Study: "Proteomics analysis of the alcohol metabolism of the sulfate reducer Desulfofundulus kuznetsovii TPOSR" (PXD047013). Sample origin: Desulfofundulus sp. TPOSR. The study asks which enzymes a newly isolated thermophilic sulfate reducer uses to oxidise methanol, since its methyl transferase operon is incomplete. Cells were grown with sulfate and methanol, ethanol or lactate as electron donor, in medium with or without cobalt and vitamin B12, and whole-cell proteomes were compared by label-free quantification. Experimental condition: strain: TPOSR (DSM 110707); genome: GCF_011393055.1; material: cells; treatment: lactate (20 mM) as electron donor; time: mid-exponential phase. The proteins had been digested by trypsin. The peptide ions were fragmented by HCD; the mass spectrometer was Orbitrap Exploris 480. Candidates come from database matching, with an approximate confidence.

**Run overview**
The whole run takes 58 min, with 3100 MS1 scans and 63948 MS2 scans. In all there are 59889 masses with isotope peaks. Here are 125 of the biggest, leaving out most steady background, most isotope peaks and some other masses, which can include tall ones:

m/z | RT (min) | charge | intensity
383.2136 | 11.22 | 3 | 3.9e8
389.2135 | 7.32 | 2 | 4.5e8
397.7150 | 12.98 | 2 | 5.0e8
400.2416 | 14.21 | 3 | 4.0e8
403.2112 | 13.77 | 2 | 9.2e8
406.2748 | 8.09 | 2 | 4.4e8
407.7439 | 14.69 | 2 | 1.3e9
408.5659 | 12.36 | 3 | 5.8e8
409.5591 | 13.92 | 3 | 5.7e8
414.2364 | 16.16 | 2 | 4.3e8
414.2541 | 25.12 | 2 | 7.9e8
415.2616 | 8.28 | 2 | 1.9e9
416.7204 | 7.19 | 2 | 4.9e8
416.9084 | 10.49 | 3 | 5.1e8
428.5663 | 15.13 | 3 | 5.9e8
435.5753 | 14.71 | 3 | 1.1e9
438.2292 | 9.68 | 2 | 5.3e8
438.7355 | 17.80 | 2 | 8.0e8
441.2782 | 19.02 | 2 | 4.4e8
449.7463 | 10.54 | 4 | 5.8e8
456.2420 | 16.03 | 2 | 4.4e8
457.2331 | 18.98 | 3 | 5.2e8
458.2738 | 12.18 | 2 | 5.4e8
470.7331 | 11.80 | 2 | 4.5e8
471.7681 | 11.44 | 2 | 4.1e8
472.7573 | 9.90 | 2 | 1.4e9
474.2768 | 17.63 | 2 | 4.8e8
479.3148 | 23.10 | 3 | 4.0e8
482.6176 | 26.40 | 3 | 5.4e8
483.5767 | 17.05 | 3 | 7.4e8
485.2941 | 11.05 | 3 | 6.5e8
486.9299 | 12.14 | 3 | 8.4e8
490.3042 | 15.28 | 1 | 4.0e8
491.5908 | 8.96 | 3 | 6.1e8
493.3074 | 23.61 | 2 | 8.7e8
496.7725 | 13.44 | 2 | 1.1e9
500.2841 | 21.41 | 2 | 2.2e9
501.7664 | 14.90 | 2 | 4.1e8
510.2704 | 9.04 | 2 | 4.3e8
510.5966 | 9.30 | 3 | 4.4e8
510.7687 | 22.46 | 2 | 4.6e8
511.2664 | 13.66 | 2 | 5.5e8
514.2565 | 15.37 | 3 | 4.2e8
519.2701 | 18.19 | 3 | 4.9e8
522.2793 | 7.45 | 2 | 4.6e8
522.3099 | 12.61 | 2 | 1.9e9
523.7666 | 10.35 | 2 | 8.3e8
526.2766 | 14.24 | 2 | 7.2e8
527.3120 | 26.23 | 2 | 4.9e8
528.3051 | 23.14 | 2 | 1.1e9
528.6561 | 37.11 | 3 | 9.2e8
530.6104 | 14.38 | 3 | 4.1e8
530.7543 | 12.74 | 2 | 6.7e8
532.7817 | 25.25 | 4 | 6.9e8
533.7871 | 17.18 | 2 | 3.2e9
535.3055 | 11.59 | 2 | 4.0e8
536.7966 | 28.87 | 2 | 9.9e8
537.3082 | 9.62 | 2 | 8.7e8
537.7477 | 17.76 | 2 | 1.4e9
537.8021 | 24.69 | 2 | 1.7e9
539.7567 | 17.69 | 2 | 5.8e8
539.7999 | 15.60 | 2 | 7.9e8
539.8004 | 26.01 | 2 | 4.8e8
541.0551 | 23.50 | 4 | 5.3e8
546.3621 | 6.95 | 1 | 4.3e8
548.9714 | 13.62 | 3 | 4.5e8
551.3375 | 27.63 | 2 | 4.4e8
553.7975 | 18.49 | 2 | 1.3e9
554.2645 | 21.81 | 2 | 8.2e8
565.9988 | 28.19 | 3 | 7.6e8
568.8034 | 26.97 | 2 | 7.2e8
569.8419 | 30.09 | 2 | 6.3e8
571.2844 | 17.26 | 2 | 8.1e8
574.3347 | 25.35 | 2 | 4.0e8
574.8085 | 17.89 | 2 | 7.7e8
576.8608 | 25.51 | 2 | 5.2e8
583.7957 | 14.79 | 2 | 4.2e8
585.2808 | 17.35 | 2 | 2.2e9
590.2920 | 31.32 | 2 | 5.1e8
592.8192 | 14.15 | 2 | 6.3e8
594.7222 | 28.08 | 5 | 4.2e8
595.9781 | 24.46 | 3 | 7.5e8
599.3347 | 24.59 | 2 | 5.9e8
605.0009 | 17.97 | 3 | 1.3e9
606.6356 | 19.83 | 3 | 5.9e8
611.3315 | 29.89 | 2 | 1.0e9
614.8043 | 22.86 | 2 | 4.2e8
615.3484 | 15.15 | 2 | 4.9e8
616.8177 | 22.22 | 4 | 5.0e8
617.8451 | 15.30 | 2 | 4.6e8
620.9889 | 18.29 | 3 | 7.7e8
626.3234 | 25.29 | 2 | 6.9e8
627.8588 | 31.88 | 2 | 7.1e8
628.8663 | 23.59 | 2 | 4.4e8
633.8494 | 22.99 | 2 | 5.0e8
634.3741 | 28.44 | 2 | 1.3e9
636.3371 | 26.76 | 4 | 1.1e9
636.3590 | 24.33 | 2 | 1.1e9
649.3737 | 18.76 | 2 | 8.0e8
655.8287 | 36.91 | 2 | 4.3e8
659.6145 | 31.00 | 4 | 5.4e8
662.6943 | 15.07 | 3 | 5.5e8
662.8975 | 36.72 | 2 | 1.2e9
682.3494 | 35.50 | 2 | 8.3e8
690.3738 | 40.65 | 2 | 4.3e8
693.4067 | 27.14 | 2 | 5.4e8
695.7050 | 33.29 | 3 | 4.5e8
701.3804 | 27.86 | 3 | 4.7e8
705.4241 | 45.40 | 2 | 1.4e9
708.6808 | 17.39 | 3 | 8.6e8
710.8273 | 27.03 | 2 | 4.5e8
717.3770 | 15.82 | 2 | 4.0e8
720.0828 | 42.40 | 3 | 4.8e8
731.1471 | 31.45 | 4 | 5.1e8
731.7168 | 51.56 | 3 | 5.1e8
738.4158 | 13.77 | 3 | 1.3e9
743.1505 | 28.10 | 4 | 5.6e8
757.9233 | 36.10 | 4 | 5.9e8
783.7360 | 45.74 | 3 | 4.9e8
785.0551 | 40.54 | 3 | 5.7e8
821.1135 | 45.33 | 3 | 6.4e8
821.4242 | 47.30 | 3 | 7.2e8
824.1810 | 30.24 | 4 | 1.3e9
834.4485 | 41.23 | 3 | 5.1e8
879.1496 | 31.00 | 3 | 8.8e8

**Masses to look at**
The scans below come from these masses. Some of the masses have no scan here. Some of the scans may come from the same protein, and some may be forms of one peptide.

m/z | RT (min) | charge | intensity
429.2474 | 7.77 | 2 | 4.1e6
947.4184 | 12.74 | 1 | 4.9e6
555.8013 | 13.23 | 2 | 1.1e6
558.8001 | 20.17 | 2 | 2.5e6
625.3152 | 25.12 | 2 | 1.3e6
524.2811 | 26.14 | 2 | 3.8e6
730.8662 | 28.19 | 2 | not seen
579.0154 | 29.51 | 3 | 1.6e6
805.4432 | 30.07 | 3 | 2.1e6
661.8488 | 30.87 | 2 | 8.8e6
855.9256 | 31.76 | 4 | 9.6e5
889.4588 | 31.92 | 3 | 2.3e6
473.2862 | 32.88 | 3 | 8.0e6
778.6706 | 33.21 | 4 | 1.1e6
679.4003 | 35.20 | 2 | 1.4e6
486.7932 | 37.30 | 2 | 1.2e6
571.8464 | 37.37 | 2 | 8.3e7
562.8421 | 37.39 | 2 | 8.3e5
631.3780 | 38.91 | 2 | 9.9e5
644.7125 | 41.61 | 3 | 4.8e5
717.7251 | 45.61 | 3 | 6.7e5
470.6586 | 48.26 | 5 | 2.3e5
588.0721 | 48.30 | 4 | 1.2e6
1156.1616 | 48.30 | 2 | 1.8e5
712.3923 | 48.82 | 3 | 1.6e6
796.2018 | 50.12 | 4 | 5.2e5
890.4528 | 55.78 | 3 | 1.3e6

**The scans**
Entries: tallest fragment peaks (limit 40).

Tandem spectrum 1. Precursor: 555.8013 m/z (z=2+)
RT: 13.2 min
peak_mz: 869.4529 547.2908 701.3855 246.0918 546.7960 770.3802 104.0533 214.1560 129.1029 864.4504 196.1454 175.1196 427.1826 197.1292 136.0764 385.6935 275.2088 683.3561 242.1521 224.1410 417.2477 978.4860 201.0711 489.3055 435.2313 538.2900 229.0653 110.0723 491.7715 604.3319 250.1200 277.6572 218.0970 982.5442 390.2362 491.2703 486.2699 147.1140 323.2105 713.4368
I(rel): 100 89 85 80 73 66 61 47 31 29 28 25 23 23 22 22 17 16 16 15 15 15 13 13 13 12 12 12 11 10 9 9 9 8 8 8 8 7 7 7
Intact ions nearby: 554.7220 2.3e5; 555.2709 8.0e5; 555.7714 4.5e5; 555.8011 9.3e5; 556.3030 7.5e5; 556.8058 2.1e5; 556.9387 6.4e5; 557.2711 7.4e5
Assigned peaks: y1 +R at 175.1196; y3 +LE at 417.2477; y4^2+ +H at 277.6572; y5 +E at 683.3561; y6 +S at 770.3802; y6^2+ at 385.6935; y7 +V at 869.4529; y7^2+ at 435.2313; y8 +I at 982.5442; y8^2+ at 491.7715; b2 +QI at 242.1521; b2-H2O at 224.1410; b3-H2O at 323.2105; a2 at 214.1560; p-H2O^2+ at 546.7960; p-NH3^2+ at 547.2908; imm(H) at 110.0723
Possible identities:
* QIVSEHLER: 99%

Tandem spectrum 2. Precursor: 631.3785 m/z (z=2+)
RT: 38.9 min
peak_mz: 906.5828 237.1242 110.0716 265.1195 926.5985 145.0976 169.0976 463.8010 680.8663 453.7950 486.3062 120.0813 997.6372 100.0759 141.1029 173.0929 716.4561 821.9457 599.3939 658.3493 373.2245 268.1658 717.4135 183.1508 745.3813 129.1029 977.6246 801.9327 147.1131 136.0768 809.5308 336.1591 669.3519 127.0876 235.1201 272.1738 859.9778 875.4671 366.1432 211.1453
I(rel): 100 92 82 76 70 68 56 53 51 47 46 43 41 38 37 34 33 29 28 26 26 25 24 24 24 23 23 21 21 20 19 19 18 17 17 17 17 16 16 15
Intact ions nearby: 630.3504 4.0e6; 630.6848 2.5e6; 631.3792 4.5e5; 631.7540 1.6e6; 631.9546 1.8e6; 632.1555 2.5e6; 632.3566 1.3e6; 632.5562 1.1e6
Assigned peaks: y1 +K at 147.1131; y6 at 716.4561; y8 +PI at 926.5985; y8^2+ at 463.8010; y9 +A at 997.6372; b2 +TY at 265.1195; b3 +A at 336.1591; y1-H2O at 129.1029; a2 at 237.1242; imm(Y) at 136.0768
Possible identities:
* TYAPILETIIK: 65%

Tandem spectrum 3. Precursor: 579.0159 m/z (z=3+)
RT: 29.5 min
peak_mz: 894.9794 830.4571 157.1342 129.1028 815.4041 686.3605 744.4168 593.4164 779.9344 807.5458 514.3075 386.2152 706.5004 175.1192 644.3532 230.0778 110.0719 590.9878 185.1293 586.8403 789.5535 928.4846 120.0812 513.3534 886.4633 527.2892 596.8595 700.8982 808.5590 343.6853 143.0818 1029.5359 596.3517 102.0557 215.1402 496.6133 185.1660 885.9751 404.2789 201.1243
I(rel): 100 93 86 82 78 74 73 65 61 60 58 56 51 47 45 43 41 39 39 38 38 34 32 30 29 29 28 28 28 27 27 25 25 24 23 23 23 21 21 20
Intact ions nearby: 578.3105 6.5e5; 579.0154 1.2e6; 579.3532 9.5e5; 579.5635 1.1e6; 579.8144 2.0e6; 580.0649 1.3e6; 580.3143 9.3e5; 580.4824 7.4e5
Assigned peaks: y1 +R at 175.1192; y3 +PN at 386.2152; y4 +K at 514.3075; y6 +GD at 686.3605; y6^2+ at 343.6853; y7 +E at 815.4041; y8 +L at 928.4846; y9 +T at 1029.5359; b5 at 593.4164; b6 +L at 706.5004; b7 +T at 807.5458; b7^2+ at 404.2789; imm(E) at 102.0557
Possible identities:
* LRLPILTLEGDKPNR: 99%

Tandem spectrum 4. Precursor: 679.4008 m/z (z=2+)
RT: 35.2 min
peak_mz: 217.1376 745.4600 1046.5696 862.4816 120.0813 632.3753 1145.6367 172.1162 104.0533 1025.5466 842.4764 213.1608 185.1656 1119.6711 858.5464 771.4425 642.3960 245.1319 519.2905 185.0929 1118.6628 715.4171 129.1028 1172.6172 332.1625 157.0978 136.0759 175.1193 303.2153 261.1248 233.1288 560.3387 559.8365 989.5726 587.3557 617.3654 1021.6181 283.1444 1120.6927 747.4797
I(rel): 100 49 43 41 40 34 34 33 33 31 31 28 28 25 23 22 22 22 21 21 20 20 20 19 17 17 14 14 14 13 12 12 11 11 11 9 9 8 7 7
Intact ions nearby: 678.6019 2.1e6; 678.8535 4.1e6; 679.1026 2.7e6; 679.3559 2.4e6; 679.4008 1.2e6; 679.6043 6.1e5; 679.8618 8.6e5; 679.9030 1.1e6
Assigned peaks: y1 +R at 175.1193; y6 at 642.3960; y7 +E at 771.4425; y8 +A at 842.4764; y10 +GF at 1046.5696; y11 +V at 1145.6367; b2 +LV at 213.1608; b6 at 587.3557; a2 at 185.1656; imm(F) at 120.0813
Possible identities:
* LVVGFAEGSLPLR: 99%

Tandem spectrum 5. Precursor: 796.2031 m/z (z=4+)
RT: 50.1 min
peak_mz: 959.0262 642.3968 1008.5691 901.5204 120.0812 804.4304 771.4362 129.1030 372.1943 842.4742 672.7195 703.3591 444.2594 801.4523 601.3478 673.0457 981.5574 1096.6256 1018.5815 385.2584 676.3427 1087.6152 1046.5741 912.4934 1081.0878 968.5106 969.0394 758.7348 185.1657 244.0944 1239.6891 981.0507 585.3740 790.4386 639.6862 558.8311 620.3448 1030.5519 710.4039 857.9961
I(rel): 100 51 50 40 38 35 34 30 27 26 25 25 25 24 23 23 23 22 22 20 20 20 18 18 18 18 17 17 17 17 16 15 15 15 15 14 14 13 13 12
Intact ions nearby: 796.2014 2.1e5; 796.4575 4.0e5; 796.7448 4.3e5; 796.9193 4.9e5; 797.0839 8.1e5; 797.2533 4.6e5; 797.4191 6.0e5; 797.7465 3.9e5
Assigned peaks: y3 +PLR at 385.2584; y5 +SL at 585.3740; y6 +G at 642.3968; y7 +E at 771.4362; y8 +A at 842.4742; y10 +GF at 1046.5741; b10 at 1096.6256; b16^2+ at 912.4934; b17^2+ +L at 969.0394; b18^2+ +V at 1018.5815; b20-H2O^2+ at 1087.6152; imm(F) at 120.0812
Possible identities:
* AIQETAQKLLQNKEVELVVGFAEGSLPLR as its M+1 isotope: 90%

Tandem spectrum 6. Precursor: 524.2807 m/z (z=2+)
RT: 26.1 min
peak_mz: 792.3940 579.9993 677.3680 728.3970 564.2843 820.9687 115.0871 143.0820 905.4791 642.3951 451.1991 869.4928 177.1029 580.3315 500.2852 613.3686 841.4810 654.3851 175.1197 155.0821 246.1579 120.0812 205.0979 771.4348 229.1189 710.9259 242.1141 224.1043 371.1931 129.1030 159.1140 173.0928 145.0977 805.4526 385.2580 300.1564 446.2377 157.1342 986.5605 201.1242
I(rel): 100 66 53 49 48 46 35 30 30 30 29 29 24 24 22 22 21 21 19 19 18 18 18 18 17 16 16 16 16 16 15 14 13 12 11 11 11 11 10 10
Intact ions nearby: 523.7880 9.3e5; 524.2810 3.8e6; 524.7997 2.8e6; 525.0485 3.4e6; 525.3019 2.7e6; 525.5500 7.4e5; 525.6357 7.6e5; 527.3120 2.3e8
Assigned peaks: y1 +R at 175.1197; y3 +M[Oxidation]E at 451.1991; y4 +I at 564.2843; y5 +L at 677.3680; y6 +D at 792.3940; y7 +L at 905.4791; b2 +AA at 143.0820; b4 +LD at 371.1931; y4-CH4SO at 500.2852; y5-CH4SO at 613.3686; y6-CH4SO at 728.3970; y7-CH4SO at 841.4810; a2 at 115.0871; internal ALD at 300.1564
Possible identities:
* AALDLIM[Oxidation]ER: 99%

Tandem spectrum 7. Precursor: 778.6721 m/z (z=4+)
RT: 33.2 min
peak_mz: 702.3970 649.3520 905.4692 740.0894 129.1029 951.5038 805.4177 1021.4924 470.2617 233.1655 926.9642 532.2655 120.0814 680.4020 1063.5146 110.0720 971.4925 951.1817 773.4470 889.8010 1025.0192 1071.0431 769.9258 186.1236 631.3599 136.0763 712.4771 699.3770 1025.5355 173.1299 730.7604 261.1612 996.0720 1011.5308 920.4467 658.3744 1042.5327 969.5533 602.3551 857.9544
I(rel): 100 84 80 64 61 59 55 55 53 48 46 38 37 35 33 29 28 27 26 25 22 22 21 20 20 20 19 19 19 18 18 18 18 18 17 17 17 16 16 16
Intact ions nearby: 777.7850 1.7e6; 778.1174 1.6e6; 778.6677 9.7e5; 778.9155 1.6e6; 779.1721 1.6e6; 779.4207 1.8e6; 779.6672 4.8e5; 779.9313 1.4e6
Assigned peaks: y8 at 905.4692; y9 +H at 1042.5327; y12^2+ +ILE at 699.3770; y14^2+ +PD at 805.4177; y16^2+ +DD at 920.4467; y18^2+ +TT at 1021.4924; y26^3+ at 951.1817; b2 +LF at 261.1612; b16^2+ at 857.9544; a2 at 233.1655; imm(H) at 110.0720; imm(F) at 120.0814
Possible identities:
* LFGKVGLQKVTTDDPDILEHPANVFMAR: 90%

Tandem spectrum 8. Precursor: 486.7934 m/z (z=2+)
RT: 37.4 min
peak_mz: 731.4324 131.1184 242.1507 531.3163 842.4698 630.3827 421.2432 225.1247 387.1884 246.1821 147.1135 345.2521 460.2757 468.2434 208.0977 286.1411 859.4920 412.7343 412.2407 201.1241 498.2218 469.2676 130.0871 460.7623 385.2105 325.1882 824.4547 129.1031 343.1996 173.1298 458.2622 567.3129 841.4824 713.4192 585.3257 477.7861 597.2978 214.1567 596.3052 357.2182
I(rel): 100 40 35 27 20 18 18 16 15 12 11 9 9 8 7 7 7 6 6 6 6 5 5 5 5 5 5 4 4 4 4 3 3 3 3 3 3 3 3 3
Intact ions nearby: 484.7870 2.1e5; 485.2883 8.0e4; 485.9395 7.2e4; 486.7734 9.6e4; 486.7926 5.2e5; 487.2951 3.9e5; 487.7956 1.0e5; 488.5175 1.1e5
Assigned peaks: y1 +K at 147.1135; y2 +V at 246.1821; y3 +V at 345.2521; y4 +D at 460.2757; y5 +A at 531.3163; y6 +V at 630.3827; y7 +T at 731.4324; y8 +Q at 859.4920; b2 +LQ at 242.1507; b3 +T at 343.1996; y1-H2O at 129.1031; y1-NH3 at 130.0871; y7-H2O at 713.4192; y7-H2O^2+ at 357.2182; y8-H2O at 841.4824; y8-NH3 at 842.4698; y8-H2O^2+ at 421.2432; b2-NH3 at 225.1247; b3-H2O at 325.1882; a2 at 214.1567; p-H2O^2+ at 477.7861; internal TV-CO at 173.1298; internal TV at 201.1241; internal VAD at 286.1411; internal VADV at 385.2105; internal TVAD at 387.1884
Possible identities:
* LQTVADVVK: 99%

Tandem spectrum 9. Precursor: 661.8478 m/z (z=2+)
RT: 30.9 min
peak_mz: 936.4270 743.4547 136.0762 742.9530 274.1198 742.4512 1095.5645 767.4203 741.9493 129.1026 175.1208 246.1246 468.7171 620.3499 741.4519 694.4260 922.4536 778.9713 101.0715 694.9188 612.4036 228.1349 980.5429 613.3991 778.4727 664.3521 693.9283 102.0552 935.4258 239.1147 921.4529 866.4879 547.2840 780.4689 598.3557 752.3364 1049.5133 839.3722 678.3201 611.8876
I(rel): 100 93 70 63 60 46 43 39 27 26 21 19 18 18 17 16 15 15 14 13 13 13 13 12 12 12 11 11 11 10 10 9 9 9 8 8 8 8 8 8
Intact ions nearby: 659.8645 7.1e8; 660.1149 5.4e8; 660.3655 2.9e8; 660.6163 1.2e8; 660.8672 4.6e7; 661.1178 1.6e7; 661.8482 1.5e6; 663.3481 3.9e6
Assigned peaks: y1 +R at 175.1208; y5 at 620.3499; y6 +F at 767.4203; y7 +V at 866.4879; y8 +N at 980.5429; y9 +D at 1095.5645; b2 +VQ at 228.1349; b9 at 1049.5133; imm(Q) at 101.0715
Possible identities:
* VQDNVFFQAVR: 99%

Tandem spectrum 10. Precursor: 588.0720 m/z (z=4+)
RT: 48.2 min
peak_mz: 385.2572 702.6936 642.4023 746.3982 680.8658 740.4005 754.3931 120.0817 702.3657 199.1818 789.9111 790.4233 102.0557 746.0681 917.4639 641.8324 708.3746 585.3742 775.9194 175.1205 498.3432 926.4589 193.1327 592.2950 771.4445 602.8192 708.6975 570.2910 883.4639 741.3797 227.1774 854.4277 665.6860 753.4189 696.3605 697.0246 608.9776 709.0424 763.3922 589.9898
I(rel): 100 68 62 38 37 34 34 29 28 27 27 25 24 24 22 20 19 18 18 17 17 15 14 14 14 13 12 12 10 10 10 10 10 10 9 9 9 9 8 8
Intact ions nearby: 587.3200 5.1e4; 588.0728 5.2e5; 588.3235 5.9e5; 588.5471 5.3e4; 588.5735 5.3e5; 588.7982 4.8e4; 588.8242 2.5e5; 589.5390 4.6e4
Relative to scan 4, the neutral mass is about 991.47 Da heavier. Shared peaks include that scan's y1, y6 and y7.
Assigned peaks: y1 +R at 175.1205; y3 +PL at 385.2572; y3^2+ at 193.1327; y4 +L at 498.3432; y5 +S at 585.3742; y6 +G at 642.4023; y7 +E at 771.4445; y18^3+ at 665.6860; y19^3+ +Q at 708.3746; y20^3+ +L at 746.0681; b2 +LL at 227.1774; b10^2+ at 602.8192; b12^2+ +VG at 680.8658; b13^2+ +F at 754.3931; b14^2+ +A at 789.9111; b15^2+ +E at 854.4277; b17^2+ +GS at 926.4589; y7-H2O at 753.4189; b17-H2O^2+ at 917.4639; a2 at 199.1818; imm(E) at 102.0557; imm(F) at 120.0817; y20^3+ iso1 at 746.3982
Possible identities:
* LLQNKEVELVVGFAEGSLPLR and a potassium ion in place of a proton (+37.956 Da), position not fixed by the fragments: 90%

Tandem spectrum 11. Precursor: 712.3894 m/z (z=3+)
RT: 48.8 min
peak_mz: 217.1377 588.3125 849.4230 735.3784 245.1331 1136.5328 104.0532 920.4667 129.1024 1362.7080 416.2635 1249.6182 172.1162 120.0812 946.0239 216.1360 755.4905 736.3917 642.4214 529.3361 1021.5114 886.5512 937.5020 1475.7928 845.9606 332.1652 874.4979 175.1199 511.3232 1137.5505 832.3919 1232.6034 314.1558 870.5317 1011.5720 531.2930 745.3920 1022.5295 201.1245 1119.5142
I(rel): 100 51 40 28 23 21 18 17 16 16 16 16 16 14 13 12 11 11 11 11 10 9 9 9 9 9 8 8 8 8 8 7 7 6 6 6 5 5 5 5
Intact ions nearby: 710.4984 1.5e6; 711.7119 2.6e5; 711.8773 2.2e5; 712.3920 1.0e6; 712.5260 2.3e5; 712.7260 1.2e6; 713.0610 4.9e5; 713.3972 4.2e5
Assigned peaks: y1 +R at 175.1199; y3 +QL at 416.2635; y4 +D at 531.2930; y5 +G at 588.3125; y6 +F at 735.3784; y7 +N at 849.4230; y8 +A at 920.4667; y9 +T at 1021.5114; y10 +D at 1136.5328; y11 +L at 1249.6182; y12 +L at 1362.7080; y13 +L at 1475.7928; y15^2+ +SK at 845.9606; y17^2+ +SI at 946.0239; b2 +MI at 245.1331; b3 +S at 332.1652; b8 at 886.5512; y7-NH3 at 832.3919; y10-NH3 at 1119.5142; y11-NH3 at 1232.6034; y17-NH3^2+ at 937.5020; b3-H2O at 314.1558; a2 at 217.1377; internal IS at 201.1245; internal SK at 216.1360; imm(M) at 104.0532; imm(F) at 120.0812
Possible identities:
* MISISKLLLDTANFGDQLR: 99%

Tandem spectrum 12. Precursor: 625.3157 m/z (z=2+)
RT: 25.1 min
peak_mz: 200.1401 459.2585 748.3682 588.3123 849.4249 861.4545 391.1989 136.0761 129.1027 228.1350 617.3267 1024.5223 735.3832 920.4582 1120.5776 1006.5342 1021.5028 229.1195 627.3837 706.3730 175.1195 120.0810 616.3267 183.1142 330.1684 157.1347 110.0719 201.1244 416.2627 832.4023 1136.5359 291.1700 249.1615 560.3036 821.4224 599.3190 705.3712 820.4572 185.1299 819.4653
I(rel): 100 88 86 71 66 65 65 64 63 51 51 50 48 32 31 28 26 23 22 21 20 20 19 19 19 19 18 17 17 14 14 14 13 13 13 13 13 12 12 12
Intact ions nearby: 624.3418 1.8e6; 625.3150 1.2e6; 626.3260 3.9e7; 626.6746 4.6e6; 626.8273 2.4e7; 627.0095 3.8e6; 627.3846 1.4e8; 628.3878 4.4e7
Relative to scan 11, this peptide measures about 885.53 Da lighter. Recurring here: that scan's y1, y3, y5, y6, y7, y8, y9 and y10.
Assigned peaks: y1 +R at 175.1195; y3 +QL at 416.2627; y5 +GD at 588.3123; y6 +F at 735.3832; y7 +N at 849.4249; y8 +A at 920.4582; y9 +T at 1021.5028; y10 +D at 1136.5359; b2 +LD at 229.1195; b3 +T at 330.1684; y7-NH3 at 832.4023; a2 at 201.1244; imm(F) at 120.0810
Possible identities:
* LDTANFGDQLR: 99%

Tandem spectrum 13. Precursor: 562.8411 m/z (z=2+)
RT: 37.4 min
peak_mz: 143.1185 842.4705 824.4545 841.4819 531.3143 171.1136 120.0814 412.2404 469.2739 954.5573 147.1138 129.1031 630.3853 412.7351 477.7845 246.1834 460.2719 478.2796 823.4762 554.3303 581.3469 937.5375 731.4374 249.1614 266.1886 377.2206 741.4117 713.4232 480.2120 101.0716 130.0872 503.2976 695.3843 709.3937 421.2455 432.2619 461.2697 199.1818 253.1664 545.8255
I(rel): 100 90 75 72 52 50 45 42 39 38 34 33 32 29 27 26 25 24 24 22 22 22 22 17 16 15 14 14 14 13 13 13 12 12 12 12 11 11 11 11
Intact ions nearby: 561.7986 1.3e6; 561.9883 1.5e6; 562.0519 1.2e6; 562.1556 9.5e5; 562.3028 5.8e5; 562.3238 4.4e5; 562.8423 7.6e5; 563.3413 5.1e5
Relative to scan 8, this peptide measures about 152.10 Da heavier. Shared peaks include that scan's y1, y2, y4, y5 and y6.
Assigned peaks: y1 +K at 147.1138; y2 +V at 246.1834; y4 +DV at 460.2719; y5 +A at 531.3143; y6 +V at 630.3853; y7 +T[Dehydrated] at 713.4232; y8 +Q at 841.4819; y8^2+ at 421.2455; y9 +L at 954.5573; y9^2+ at 477.7845; b2 +GL at 171.1136; y1-H2O at 129.1031; y1-NH3 at 130.0872; y8-H2O at 823.4762; y8-NH3 at 824.4545; y8-H2O^2+ at 412.2404; y8-NH3^2+ at 412.7351; y9-NH3 at 937.5375; y9-NH3^2+ at 469.2739; b3-H2O at 266.1886; a2 at 143.1185; p-NH3^2+ at 554.3303; imm(Q) at 101.0716
Possible identities:
* GLLQT[Dehydrated]VADVVK: 85%

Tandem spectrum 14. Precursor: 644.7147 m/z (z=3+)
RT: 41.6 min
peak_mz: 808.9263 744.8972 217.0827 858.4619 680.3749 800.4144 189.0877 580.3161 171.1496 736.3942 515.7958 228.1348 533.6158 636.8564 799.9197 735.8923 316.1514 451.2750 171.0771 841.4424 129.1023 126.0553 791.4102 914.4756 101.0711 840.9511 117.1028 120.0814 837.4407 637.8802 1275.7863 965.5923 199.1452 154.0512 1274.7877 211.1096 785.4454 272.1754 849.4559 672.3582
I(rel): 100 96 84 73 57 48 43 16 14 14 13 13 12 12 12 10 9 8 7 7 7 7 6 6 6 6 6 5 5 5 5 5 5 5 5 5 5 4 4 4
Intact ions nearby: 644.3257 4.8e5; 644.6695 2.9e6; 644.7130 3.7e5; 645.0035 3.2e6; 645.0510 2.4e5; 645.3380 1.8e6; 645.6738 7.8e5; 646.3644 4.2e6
Assigned peaks: y9 at 965.5923; y12 +PVL at 1274.7877; b2 +VV at 199.1452; y1-H2O at 129.1023; a2 at 171.1496; y12 iso1 at 1275.7863
Possible identities:
* VVGVESSPVLAVLVEHGLK: 60%

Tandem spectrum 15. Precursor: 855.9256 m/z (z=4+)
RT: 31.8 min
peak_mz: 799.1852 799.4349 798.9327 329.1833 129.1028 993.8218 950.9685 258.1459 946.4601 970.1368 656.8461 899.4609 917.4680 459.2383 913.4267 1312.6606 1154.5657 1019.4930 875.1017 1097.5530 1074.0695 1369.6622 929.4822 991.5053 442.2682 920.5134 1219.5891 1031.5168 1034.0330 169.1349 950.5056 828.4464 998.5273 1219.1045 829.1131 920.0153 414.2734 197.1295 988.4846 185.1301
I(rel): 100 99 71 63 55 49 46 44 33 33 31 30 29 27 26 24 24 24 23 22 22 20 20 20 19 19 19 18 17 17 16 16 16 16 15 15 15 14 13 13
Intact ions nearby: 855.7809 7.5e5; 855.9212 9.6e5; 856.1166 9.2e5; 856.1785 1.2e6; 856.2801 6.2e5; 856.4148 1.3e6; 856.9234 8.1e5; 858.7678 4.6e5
Assigned peaks: y8 at 950.5056; y11 +PQH at 1312.6606; y11^2+ at 656.8461; y16^2+ at 950.9685; y17^2+ +H at 1019.4930; y20^2+ +GNV at 1154.5657; y21^2+ +E at 1219.1045; y22^3+ +W at 875.1017; y23^2+ +D at 1369.6622; y23^3+ at 913.4267; y24^3+ +V at 946.4601; y25^3+ +A at 970.1368; y26^3+ +A at 993.8218; y27^3+ +I at 1031.5168; b3 +SGI at 258.1459; b4 +A at 329.1833; b5 +I at 442.2682; y1-H2O at 129.1028; a5 at 414.2734; internal IA at 185.1301
Possible identities:
* SGIAIAAVDWEGNVHPDQFTPQHTFGNVREK: 90%

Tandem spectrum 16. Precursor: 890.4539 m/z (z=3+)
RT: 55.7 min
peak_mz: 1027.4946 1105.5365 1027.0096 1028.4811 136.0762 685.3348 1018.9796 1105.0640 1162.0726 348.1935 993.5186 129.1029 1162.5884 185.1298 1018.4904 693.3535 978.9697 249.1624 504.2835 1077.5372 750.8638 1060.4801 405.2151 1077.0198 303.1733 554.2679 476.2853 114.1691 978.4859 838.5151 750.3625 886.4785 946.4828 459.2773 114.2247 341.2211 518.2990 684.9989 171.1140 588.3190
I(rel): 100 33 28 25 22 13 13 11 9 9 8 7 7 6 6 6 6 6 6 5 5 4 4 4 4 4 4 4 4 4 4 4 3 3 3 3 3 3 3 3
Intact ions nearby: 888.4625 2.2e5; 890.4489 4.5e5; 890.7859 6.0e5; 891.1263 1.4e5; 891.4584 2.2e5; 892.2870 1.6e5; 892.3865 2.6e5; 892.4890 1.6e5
Assigned peaks: y3 +GAR at 303.1733; y4 +R at 459.2773; y5 +E at 588.3190; y8 +YLE at 993.5186; y12^2+ at 750.3625; b2 +LA at 185.1298; b3 +Y at 348.1935; b5 +IG at 518.2990; y17-NH3^2+ at 1018.4904; imm(Y) at 136.0762; y12^2+ iso1 at 750.8638
Possible identities:
* LAYIGVPPIMDDLYDYLEERGAR: 90%

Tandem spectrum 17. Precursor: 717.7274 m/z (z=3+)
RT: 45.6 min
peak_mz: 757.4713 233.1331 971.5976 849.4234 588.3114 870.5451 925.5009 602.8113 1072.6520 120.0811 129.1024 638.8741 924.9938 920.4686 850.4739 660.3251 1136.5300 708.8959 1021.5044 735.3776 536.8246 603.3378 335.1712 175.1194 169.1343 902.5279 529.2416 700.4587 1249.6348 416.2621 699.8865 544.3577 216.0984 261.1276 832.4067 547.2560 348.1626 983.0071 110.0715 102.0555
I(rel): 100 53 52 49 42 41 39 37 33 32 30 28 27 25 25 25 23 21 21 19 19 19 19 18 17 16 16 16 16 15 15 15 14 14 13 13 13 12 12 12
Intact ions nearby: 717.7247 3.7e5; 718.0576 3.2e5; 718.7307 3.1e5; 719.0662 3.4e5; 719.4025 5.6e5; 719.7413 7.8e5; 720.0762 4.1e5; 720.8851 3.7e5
Compared with scan 11, the neutral mass is about 16.01 Da heavier. Recurring here: scan 11's y3, y5, y6, y7, y8, y9, y10 and y11.
Assigned peaks: y1 +R at 175.1194; y3 +QL at 416.2621; y5 +GD at 588.3114; y6 +F at 735.3776; y7 +N at 849.4234; y8 +A at 920.4686; y9 +T at 1021.5044; y10 +D at 1136.5300; y11 +L at 1249.6348; b2 +M[Oxidation]I at 261.1276; b3 +S at 348.1626; b8 at 902.5279; b13^2+ at 708.8959; y7-NH3 at 832.4067; b13-H2O^2+ at 699.8865; a2 at 233.1331; imm(F) at 120.0811
Possible identities:
* M[Oxidation]ISISKLLLDTANFGDQLR: 99%

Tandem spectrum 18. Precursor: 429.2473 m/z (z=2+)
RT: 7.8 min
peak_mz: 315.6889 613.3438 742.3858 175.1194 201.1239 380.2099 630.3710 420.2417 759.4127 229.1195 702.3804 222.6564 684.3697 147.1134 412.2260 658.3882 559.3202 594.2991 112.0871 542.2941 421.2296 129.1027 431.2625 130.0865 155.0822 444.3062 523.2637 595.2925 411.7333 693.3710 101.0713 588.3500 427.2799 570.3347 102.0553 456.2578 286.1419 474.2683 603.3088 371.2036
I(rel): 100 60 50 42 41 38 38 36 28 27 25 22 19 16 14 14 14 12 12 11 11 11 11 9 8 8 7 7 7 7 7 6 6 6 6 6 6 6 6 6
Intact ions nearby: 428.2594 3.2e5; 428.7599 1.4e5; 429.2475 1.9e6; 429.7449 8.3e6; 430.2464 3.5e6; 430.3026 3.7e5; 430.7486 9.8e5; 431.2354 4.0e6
Assigned peaks: y1 +K at 147.1134; y4 +NAV at 431.2625; y5 +Q at 559.3202; y6 +V at 658.3882; y1-H2O at 129.1027; y1-NH3 at 130.0865; y5-NH3 at 542.2941; b5-H2O at 523.2637; b6-H2O at 594.2991; b6-NH3 at 595.2925; b7-H2O at 693.3710; a1 at 101.0713; p-H2O^2+ at 420.2417
Possible identities:
* QAVQNAVK: 90%

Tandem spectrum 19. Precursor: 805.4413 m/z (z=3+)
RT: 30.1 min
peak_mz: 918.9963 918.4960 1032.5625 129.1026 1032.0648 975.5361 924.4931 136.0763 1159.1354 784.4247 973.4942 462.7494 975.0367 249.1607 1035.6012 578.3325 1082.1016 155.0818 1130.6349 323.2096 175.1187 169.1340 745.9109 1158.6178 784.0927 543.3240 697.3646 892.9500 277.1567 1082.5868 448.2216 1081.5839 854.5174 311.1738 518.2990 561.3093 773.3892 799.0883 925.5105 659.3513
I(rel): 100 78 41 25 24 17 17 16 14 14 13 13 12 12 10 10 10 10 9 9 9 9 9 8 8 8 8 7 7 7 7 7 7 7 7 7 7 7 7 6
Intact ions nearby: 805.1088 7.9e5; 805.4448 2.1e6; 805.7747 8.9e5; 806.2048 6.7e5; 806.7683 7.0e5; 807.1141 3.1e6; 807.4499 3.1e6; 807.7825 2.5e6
Assigned peaks: none made
Possible identities: no reliable match

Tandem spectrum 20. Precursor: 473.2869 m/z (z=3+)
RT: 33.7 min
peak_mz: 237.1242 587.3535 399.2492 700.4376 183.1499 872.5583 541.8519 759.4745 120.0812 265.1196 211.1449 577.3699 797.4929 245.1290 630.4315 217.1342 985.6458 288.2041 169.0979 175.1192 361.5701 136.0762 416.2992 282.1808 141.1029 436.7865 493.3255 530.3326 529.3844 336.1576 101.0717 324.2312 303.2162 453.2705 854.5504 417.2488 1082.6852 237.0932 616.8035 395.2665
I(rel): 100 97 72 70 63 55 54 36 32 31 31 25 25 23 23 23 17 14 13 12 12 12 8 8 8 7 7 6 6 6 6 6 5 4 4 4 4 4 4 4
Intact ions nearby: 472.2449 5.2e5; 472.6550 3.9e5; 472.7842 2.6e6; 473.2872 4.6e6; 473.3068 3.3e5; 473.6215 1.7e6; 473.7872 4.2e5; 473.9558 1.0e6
Assigned peaks: y1 +R at 175.1192; y2 +K at 303.2162; y3 +I at 416.2992; y4 +I at 529.3844; y5 +T at 630.4315; y6 +E at 759.4745; y7 +L at 872.5583; y7^2+ at 436.7865; y8 +I at 985.6458; y8^2+ at 493.3255; y9^2+ +P at 541.8519; y9^3+ at 361.5701; y10^2+ +A at 577.3699; b2 +TY at 265.1196; b3 +A at 336.1576; y7-H2O at 854.5504; a2 at 237.1242; internal AP-CO at 141.1029; internal AP at 169.0979; internal PI-CO at 183.1499; internal PI at 211.1449; internal API at 282.1808; internal PIL at 324.2312; internal APIL at 395.2665; internal PILE at 453.2705; imm(Y) at 136.0762
Possible identities:
* TYAPILETIIKR: 99%

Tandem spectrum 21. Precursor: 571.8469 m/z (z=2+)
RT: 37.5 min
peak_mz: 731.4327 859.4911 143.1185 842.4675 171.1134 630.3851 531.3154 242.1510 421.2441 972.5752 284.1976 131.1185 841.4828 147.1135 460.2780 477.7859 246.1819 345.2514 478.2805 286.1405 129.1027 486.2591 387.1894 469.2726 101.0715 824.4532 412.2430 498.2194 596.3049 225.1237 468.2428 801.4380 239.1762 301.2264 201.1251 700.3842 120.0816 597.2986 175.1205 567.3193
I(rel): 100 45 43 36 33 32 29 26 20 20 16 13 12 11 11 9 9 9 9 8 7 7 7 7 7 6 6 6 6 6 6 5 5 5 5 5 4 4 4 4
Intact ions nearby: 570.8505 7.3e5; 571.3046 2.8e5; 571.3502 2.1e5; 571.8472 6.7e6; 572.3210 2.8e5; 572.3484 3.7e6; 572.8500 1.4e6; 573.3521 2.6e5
Relative to scan 13, this peptide measures about 18.01 Da heavier. The peaks in common include scan 13's b2, y1, y2, y4, y5 and y6. Moved by the same mass: that scan's y7 to 731.4327, y8 to 859.4911, y9 to 972.5752.
Assigned peaks: y1 +K at 147.1135; y2 +V at 246.1819; y3 +V at 345.2514; y4 +D at 460.2780; y5 +A at 531.3154; y6 +V at 630.3851; y7 +T at 731.4327; y8 +Q at 859.4911; y9 +L at 972.5752; b2 +GL at 171.1134; b3 +L at 284.1976; y1-H2O at 129.1027; y8-H2O at 841.4828; y8-NH3 at 842.4675; y8-H2O^2+ at 421.2441; y9-H2O^2+ at 477.7859; y9-NH3^2+ at 478.2805; a2 at 143.1185; internal TV at 201.1251; internal LQ at 242.1510; internal VAD at 286.1405; internal TVAD at 387.1894; imm(Q) at 101.0715
Possible identities:
* GLLQTVADVVK: 99%

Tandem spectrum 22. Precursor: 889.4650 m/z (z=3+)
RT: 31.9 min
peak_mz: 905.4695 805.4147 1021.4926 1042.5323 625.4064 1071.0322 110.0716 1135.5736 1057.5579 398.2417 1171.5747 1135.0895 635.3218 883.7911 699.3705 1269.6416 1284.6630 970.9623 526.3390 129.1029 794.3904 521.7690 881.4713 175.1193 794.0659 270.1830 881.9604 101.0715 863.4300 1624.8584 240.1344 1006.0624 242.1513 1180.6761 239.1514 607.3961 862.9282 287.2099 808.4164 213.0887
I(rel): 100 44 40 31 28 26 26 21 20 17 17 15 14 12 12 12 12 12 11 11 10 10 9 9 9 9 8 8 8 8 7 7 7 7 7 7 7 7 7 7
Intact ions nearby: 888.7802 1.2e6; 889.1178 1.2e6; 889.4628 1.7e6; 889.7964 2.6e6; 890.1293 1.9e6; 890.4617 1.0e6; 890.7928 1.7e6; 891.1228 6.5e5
Relative to scan 7, this peptide measures about 445.29 Da lighter. Recurring here: that scan's y8, y9, y12^2+, y14^2+ and y18^2+. Shifted by that mass, divided by the ion's charge: scan 7's b16^2+ to 635.3218 (b12^2+ here).
Assigned peaks: y1 +R at 175.1193; y7 at 808.4164; y8 +P at 905.4695; y9 +H at 1042.5323; y9^2+ at 521.7690; y10 +E at 1171.5747; y11 +L at 1284.6630; y12^2+ +I at 699.3705; y14^2+ +PD at 805.4147; y15^2+ +D at 862.9282; y17^2+ +TD at 970.9623; y18^2+ +T at 1021.4926; y19^2+ +V at 1071.0322; b3 +VGL at 270.1830; b4 +Q at 398.2417; b5 +K at 526.3390; b6 +V at 625.4064; b10 at 1057.5579; b12 +PD at 1269.6416; b12^2+ at 635.3218; b15 +ILE at 1624.8584; b6-H2O at 607.3961; a2 at 129.1029; p-NH3^3+ at 883.7911; internal DP at 213.0887; internal LQ at 242.1513; imm(Q) at 101.0715; imm(H) at 110.0716; y15^2+ iso1 at 863.4300
Possible identities:
* VGLQKVTTDDPDILEHPANVFMAR: 99%

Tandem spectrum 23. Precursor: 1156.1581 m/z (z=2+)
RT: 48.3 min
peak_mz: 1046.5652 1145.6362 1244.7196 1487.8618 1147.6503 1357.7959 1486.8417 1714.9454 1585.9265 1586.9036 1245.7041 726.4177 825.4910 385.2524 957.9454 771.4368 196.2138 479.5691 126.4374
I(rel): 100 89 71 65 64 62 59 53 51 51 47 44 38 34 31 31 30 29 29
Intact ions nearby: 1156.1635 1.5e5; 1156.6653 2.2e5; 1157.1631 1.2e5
Compared with scan 4, this peptide measures about 953.51 Da heavier. Shared peaks include that scan's y7, y10 and y11.
Assigned peaks: y3 +PLR at 385.2524; y7 at 771.4368; y10 +GFA at 1046.5652; y11 +V at 1145.6362; y12 +V at 1244.7196; y13 +L at 1357.7959; y14 +E at 1486.8417; y15 +V at 1585.9265; y16 +E at 1714.9454; b6 at 726.4177; b7 +V at 825.4910; p-NH3^2+ at 1147.6503
Possible identities:
* LLQNKEVELVVGFAEGSLPLR: 90%

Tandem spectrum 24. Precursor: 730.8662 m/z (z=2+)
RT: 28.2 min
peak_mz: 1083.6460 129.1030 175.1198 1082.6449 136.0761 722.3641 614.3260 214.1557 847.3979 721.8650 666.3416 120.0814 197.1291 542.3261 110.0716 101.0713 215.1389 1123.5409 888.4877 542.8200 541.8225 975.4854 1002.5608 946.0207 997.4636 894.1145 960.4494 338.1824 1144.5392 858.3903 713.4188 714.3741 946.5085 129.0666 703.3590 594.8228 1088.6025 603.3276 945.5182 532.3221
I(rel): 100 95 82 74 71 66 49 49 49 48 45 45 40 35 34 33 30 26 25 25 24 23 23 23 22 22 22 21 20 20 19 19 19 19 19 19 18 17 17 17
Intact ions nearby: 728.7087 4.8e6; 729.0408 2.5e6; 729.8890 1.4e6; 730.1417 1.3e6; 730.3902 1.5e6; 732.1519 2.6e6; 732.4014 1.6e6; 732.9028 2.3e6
Assigned peaks: y1 +R at 175.1198; y2 +Y at 338.1824; y4 +LY at 614.3260; y6 +ED at 858.3903; y10^2+ at 666.3416; b5 at 603.3276; b7 +ED at 847.3979; b9 +LY at 1123.5409; y7-NH3 at 997.4636; y8-NH3 at 1144.5392; p-H2O^2+ at 721.8650; imm(F) at 120.0814; imm(Y) at 136.0761; p-H2O^2+ iso1 at 722.3641
Possible identities:
* EGLFREDLYYR: 98%

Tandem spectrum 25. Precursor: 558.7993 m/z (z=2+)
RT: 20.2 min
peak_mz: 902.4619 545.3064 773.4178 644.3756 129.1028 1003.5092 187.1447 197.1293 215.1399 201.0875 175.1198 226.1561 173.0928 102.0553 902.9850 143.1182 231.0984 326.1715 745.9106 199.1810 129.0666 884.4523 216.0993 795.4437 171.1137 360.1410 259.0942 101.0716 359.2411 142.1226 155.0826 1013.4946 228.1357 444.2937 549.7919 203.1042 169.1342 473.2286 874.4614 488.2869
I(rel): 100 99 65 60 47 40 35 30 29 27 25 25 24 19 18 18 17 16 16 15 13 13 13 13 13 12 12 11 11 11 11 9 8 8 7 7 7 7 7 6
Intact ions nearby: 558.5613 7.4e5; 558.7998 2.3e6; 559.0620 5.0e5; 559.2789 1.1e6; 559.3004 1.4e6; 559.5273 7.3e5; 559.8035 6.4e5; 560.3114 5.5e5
Assigned peaks: y1 +R at 175.1198; y3 +LA at 359.2411; y4 +E at 488.2869; y5 +G at 545.3064; y6 +V at 644.3756; y7 +E at 773.4178; y8 +E at 902.4619; y9 +T at 1003.5092; b2 +LT at 215.1399; b4 +EE at 473.2286; y8-H2O at 884.4523; b2-H2O at 197.1293; b3-H2O at 326.1715; a2 at 187.1447; p-H2O^2+ at 549.7919; internal TE-CO at 203.1042; internal TE at 231.0984; internal EE at 259.0942; internal TEE at 360.1410; imm(E) at 102.0553
Possible identities:
* LTEEVGELAR: 99%

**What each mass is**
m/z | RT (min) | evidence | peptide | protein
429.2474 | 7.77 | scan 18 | QAVQNAVK | topA
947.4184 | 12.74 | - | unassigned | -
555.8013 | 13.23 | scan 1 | QIVSEHLER | Ribbon-helix-helix protein, copG family (A0A1M6I021)
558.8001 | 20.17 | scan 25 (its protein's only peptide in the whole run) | LTEEVGELAR | NTP pyrophosphatase, house-cleaning of non-canonical NTPs (A0A1M6IWJ7) (rests on one peptide)
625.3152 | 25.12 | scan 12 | LDTANFGDQLR | Mycofactocin maturase MftC (A0A1M6L758)
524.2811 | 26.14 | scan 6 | AALDLIM[Oxidation]ER | Mycofactocin maturase MftC (A0A1M6L758)
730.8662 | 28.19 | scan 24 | EGLFREDLYYR | HTH-type transcriptional regulatory protein TyrR (A0A1M6LVB2)
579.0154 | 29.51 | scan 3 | LRLPILTLEGDKPNR | Benzoyl-CoA reductase/2-hydroxyglutaryl-CoA dehydratase subunit, BcrC/BadD/HgdB (A0A1M6J027)
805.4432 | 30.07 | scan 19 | unassigned | -
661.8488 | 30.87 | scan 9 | VQDNVFFQAVR | 4Fe-4S dicluster domain-containing protein (A0A1M6DM77)
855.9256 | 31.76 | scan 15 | SGIAIAAVDWEGNVHPDQFTPQHTFGNVREK | Mycofactocin maturase MftC (A0A1M6L758)
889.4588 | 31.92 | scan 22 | VGLQKVTTDDPDILEHPANVFMAR | Acetoin utilization protein AcuA (A0A1M6KQP6)
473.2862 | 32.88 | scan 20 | TYAPILETIIKR | topA
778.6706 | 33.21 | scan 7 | LFGKVGLQKVTTDDPDILEHPANVFMAR | Acetoin utilization protein AcuA (A0A1M6KQP6)
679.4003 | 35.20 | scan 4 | LVVGFAEGSLPLR | 4Fe-4S dicluster domain-containing protein (A0A1M6DM77)
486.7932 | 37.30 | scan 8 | LQTVADVVK | nuoH
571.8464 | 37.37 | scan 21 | GLLQTVADVVK | nuoH
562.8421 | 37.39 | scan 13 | GLLQT[Dehydrated]VADVVK | nuoH
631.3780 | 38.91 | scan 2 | TYAPILETIIK (uncertain) | topA, if the peptide is right
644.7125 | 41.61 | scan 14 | VVGVESSPVLAVLVEHGLK (uncertain) | Putative SAM-dependent methyltransferase (A0A1M6BN23), if the peptide is right
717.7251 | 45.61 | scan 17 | M[Oxidation]ISISKLLLDTANFGDQLR | Mycofactocin maturase MftC (A0A1M6L758)
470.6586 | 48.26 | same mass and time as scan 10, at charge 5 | LLQNKEVELVVGFAEGSLPLR with a potassium ion in place of a proton (+37.956 Da); the site is not settled | 4Fe-4S dicluster domain-containing protein (A0A1M6DM77)
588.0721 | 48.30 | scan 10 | LLQNKEVELVVGFAEGSLPLR with a potassium ion in place of a proton (+37.956 Da) (unlocalised) | 4Fe-4S dicluster domain-containing protein (A0A1M6DM77)
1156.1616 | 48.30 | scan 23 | LLQNKEVELVVGFAEGSLPLR | 4Fe-4S dicluster domain-containing protein (A0A1M6DM77)
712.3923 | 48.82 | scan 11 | MISISKLLLDTANFGDQLR | Mycofactocin maturase MftC (A0A1M6L758)
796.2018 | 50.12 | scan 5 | AIQETAQKLLQNKEVELVVGFAEGSLPLR as its M+1 isotope | 4Fe-4S dicluster domain-containing protein (A0A1M6DM77)
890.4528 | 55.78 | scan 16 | LAYIGVPPIMDDLYDYLEERGAR | Benzoyl-CoA reductase/2-hydroxyglutaryl-CoA dehydratase subunit, BcrC/BadD/HgdB (A0A1M6J027)

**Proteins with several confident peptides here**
- Scans 3 and 16: 2 peptides of Benzoyl-CoA reductase/2-hydroxyglutaryl-CoA dehydratase subunit, BcrC/BadD/HgdB (SAMN02745219_02470, A0A1M6J027, Desulfofundulus thermosubterraneus). These scans cover residues 202-224 and 296-310 of its 327 residues.
- Scans 4, 5, 9, 10 and 23: 4 peptides of 4Fe-4S dicluster domain-containing protein (SAMN02745219_00971, A0A1M6DM77, Desulfofundulus thermosubterraneus). These scans cover residues 7-35 and 240-250 of its 320 residues.
- Scans 6, 11, 12, 15 and 17: 4 peptides of Mycofactocin maturase MftC (SAMN02745219_03069, A0A1M6L758, Desulfofundulus thermosubterraneus). These scans cover residues 1-19, 232-240 and 292-322 of its 391 residues.
- Scans 7 and 22: 2 peptides of Acetoin utilization protein AcuA (SAMN02745219_02947, A0A1M6KQP6, Desulfofundulus thermosubterraneus). These scans cover residues 157-184 of its 213 residues.
- Scans 8, 13 and 21: 2 peptides of NADH-quinone oxidoreductase subunit H (nuoH, A0A6N7IRI9, Desulfofundulus thermobenzoicus). These scans cover residues 74-84 of its 350 residues.
- Scans 18 and 20: 2 peptides of DNA topoisomerase 1 (topA, A0A1M6EXT5, Desulfofundulus thermosubterraneus). These scans cover residues 116-123 and 480-491 of its 747 residues. Scan 2 may belong here too.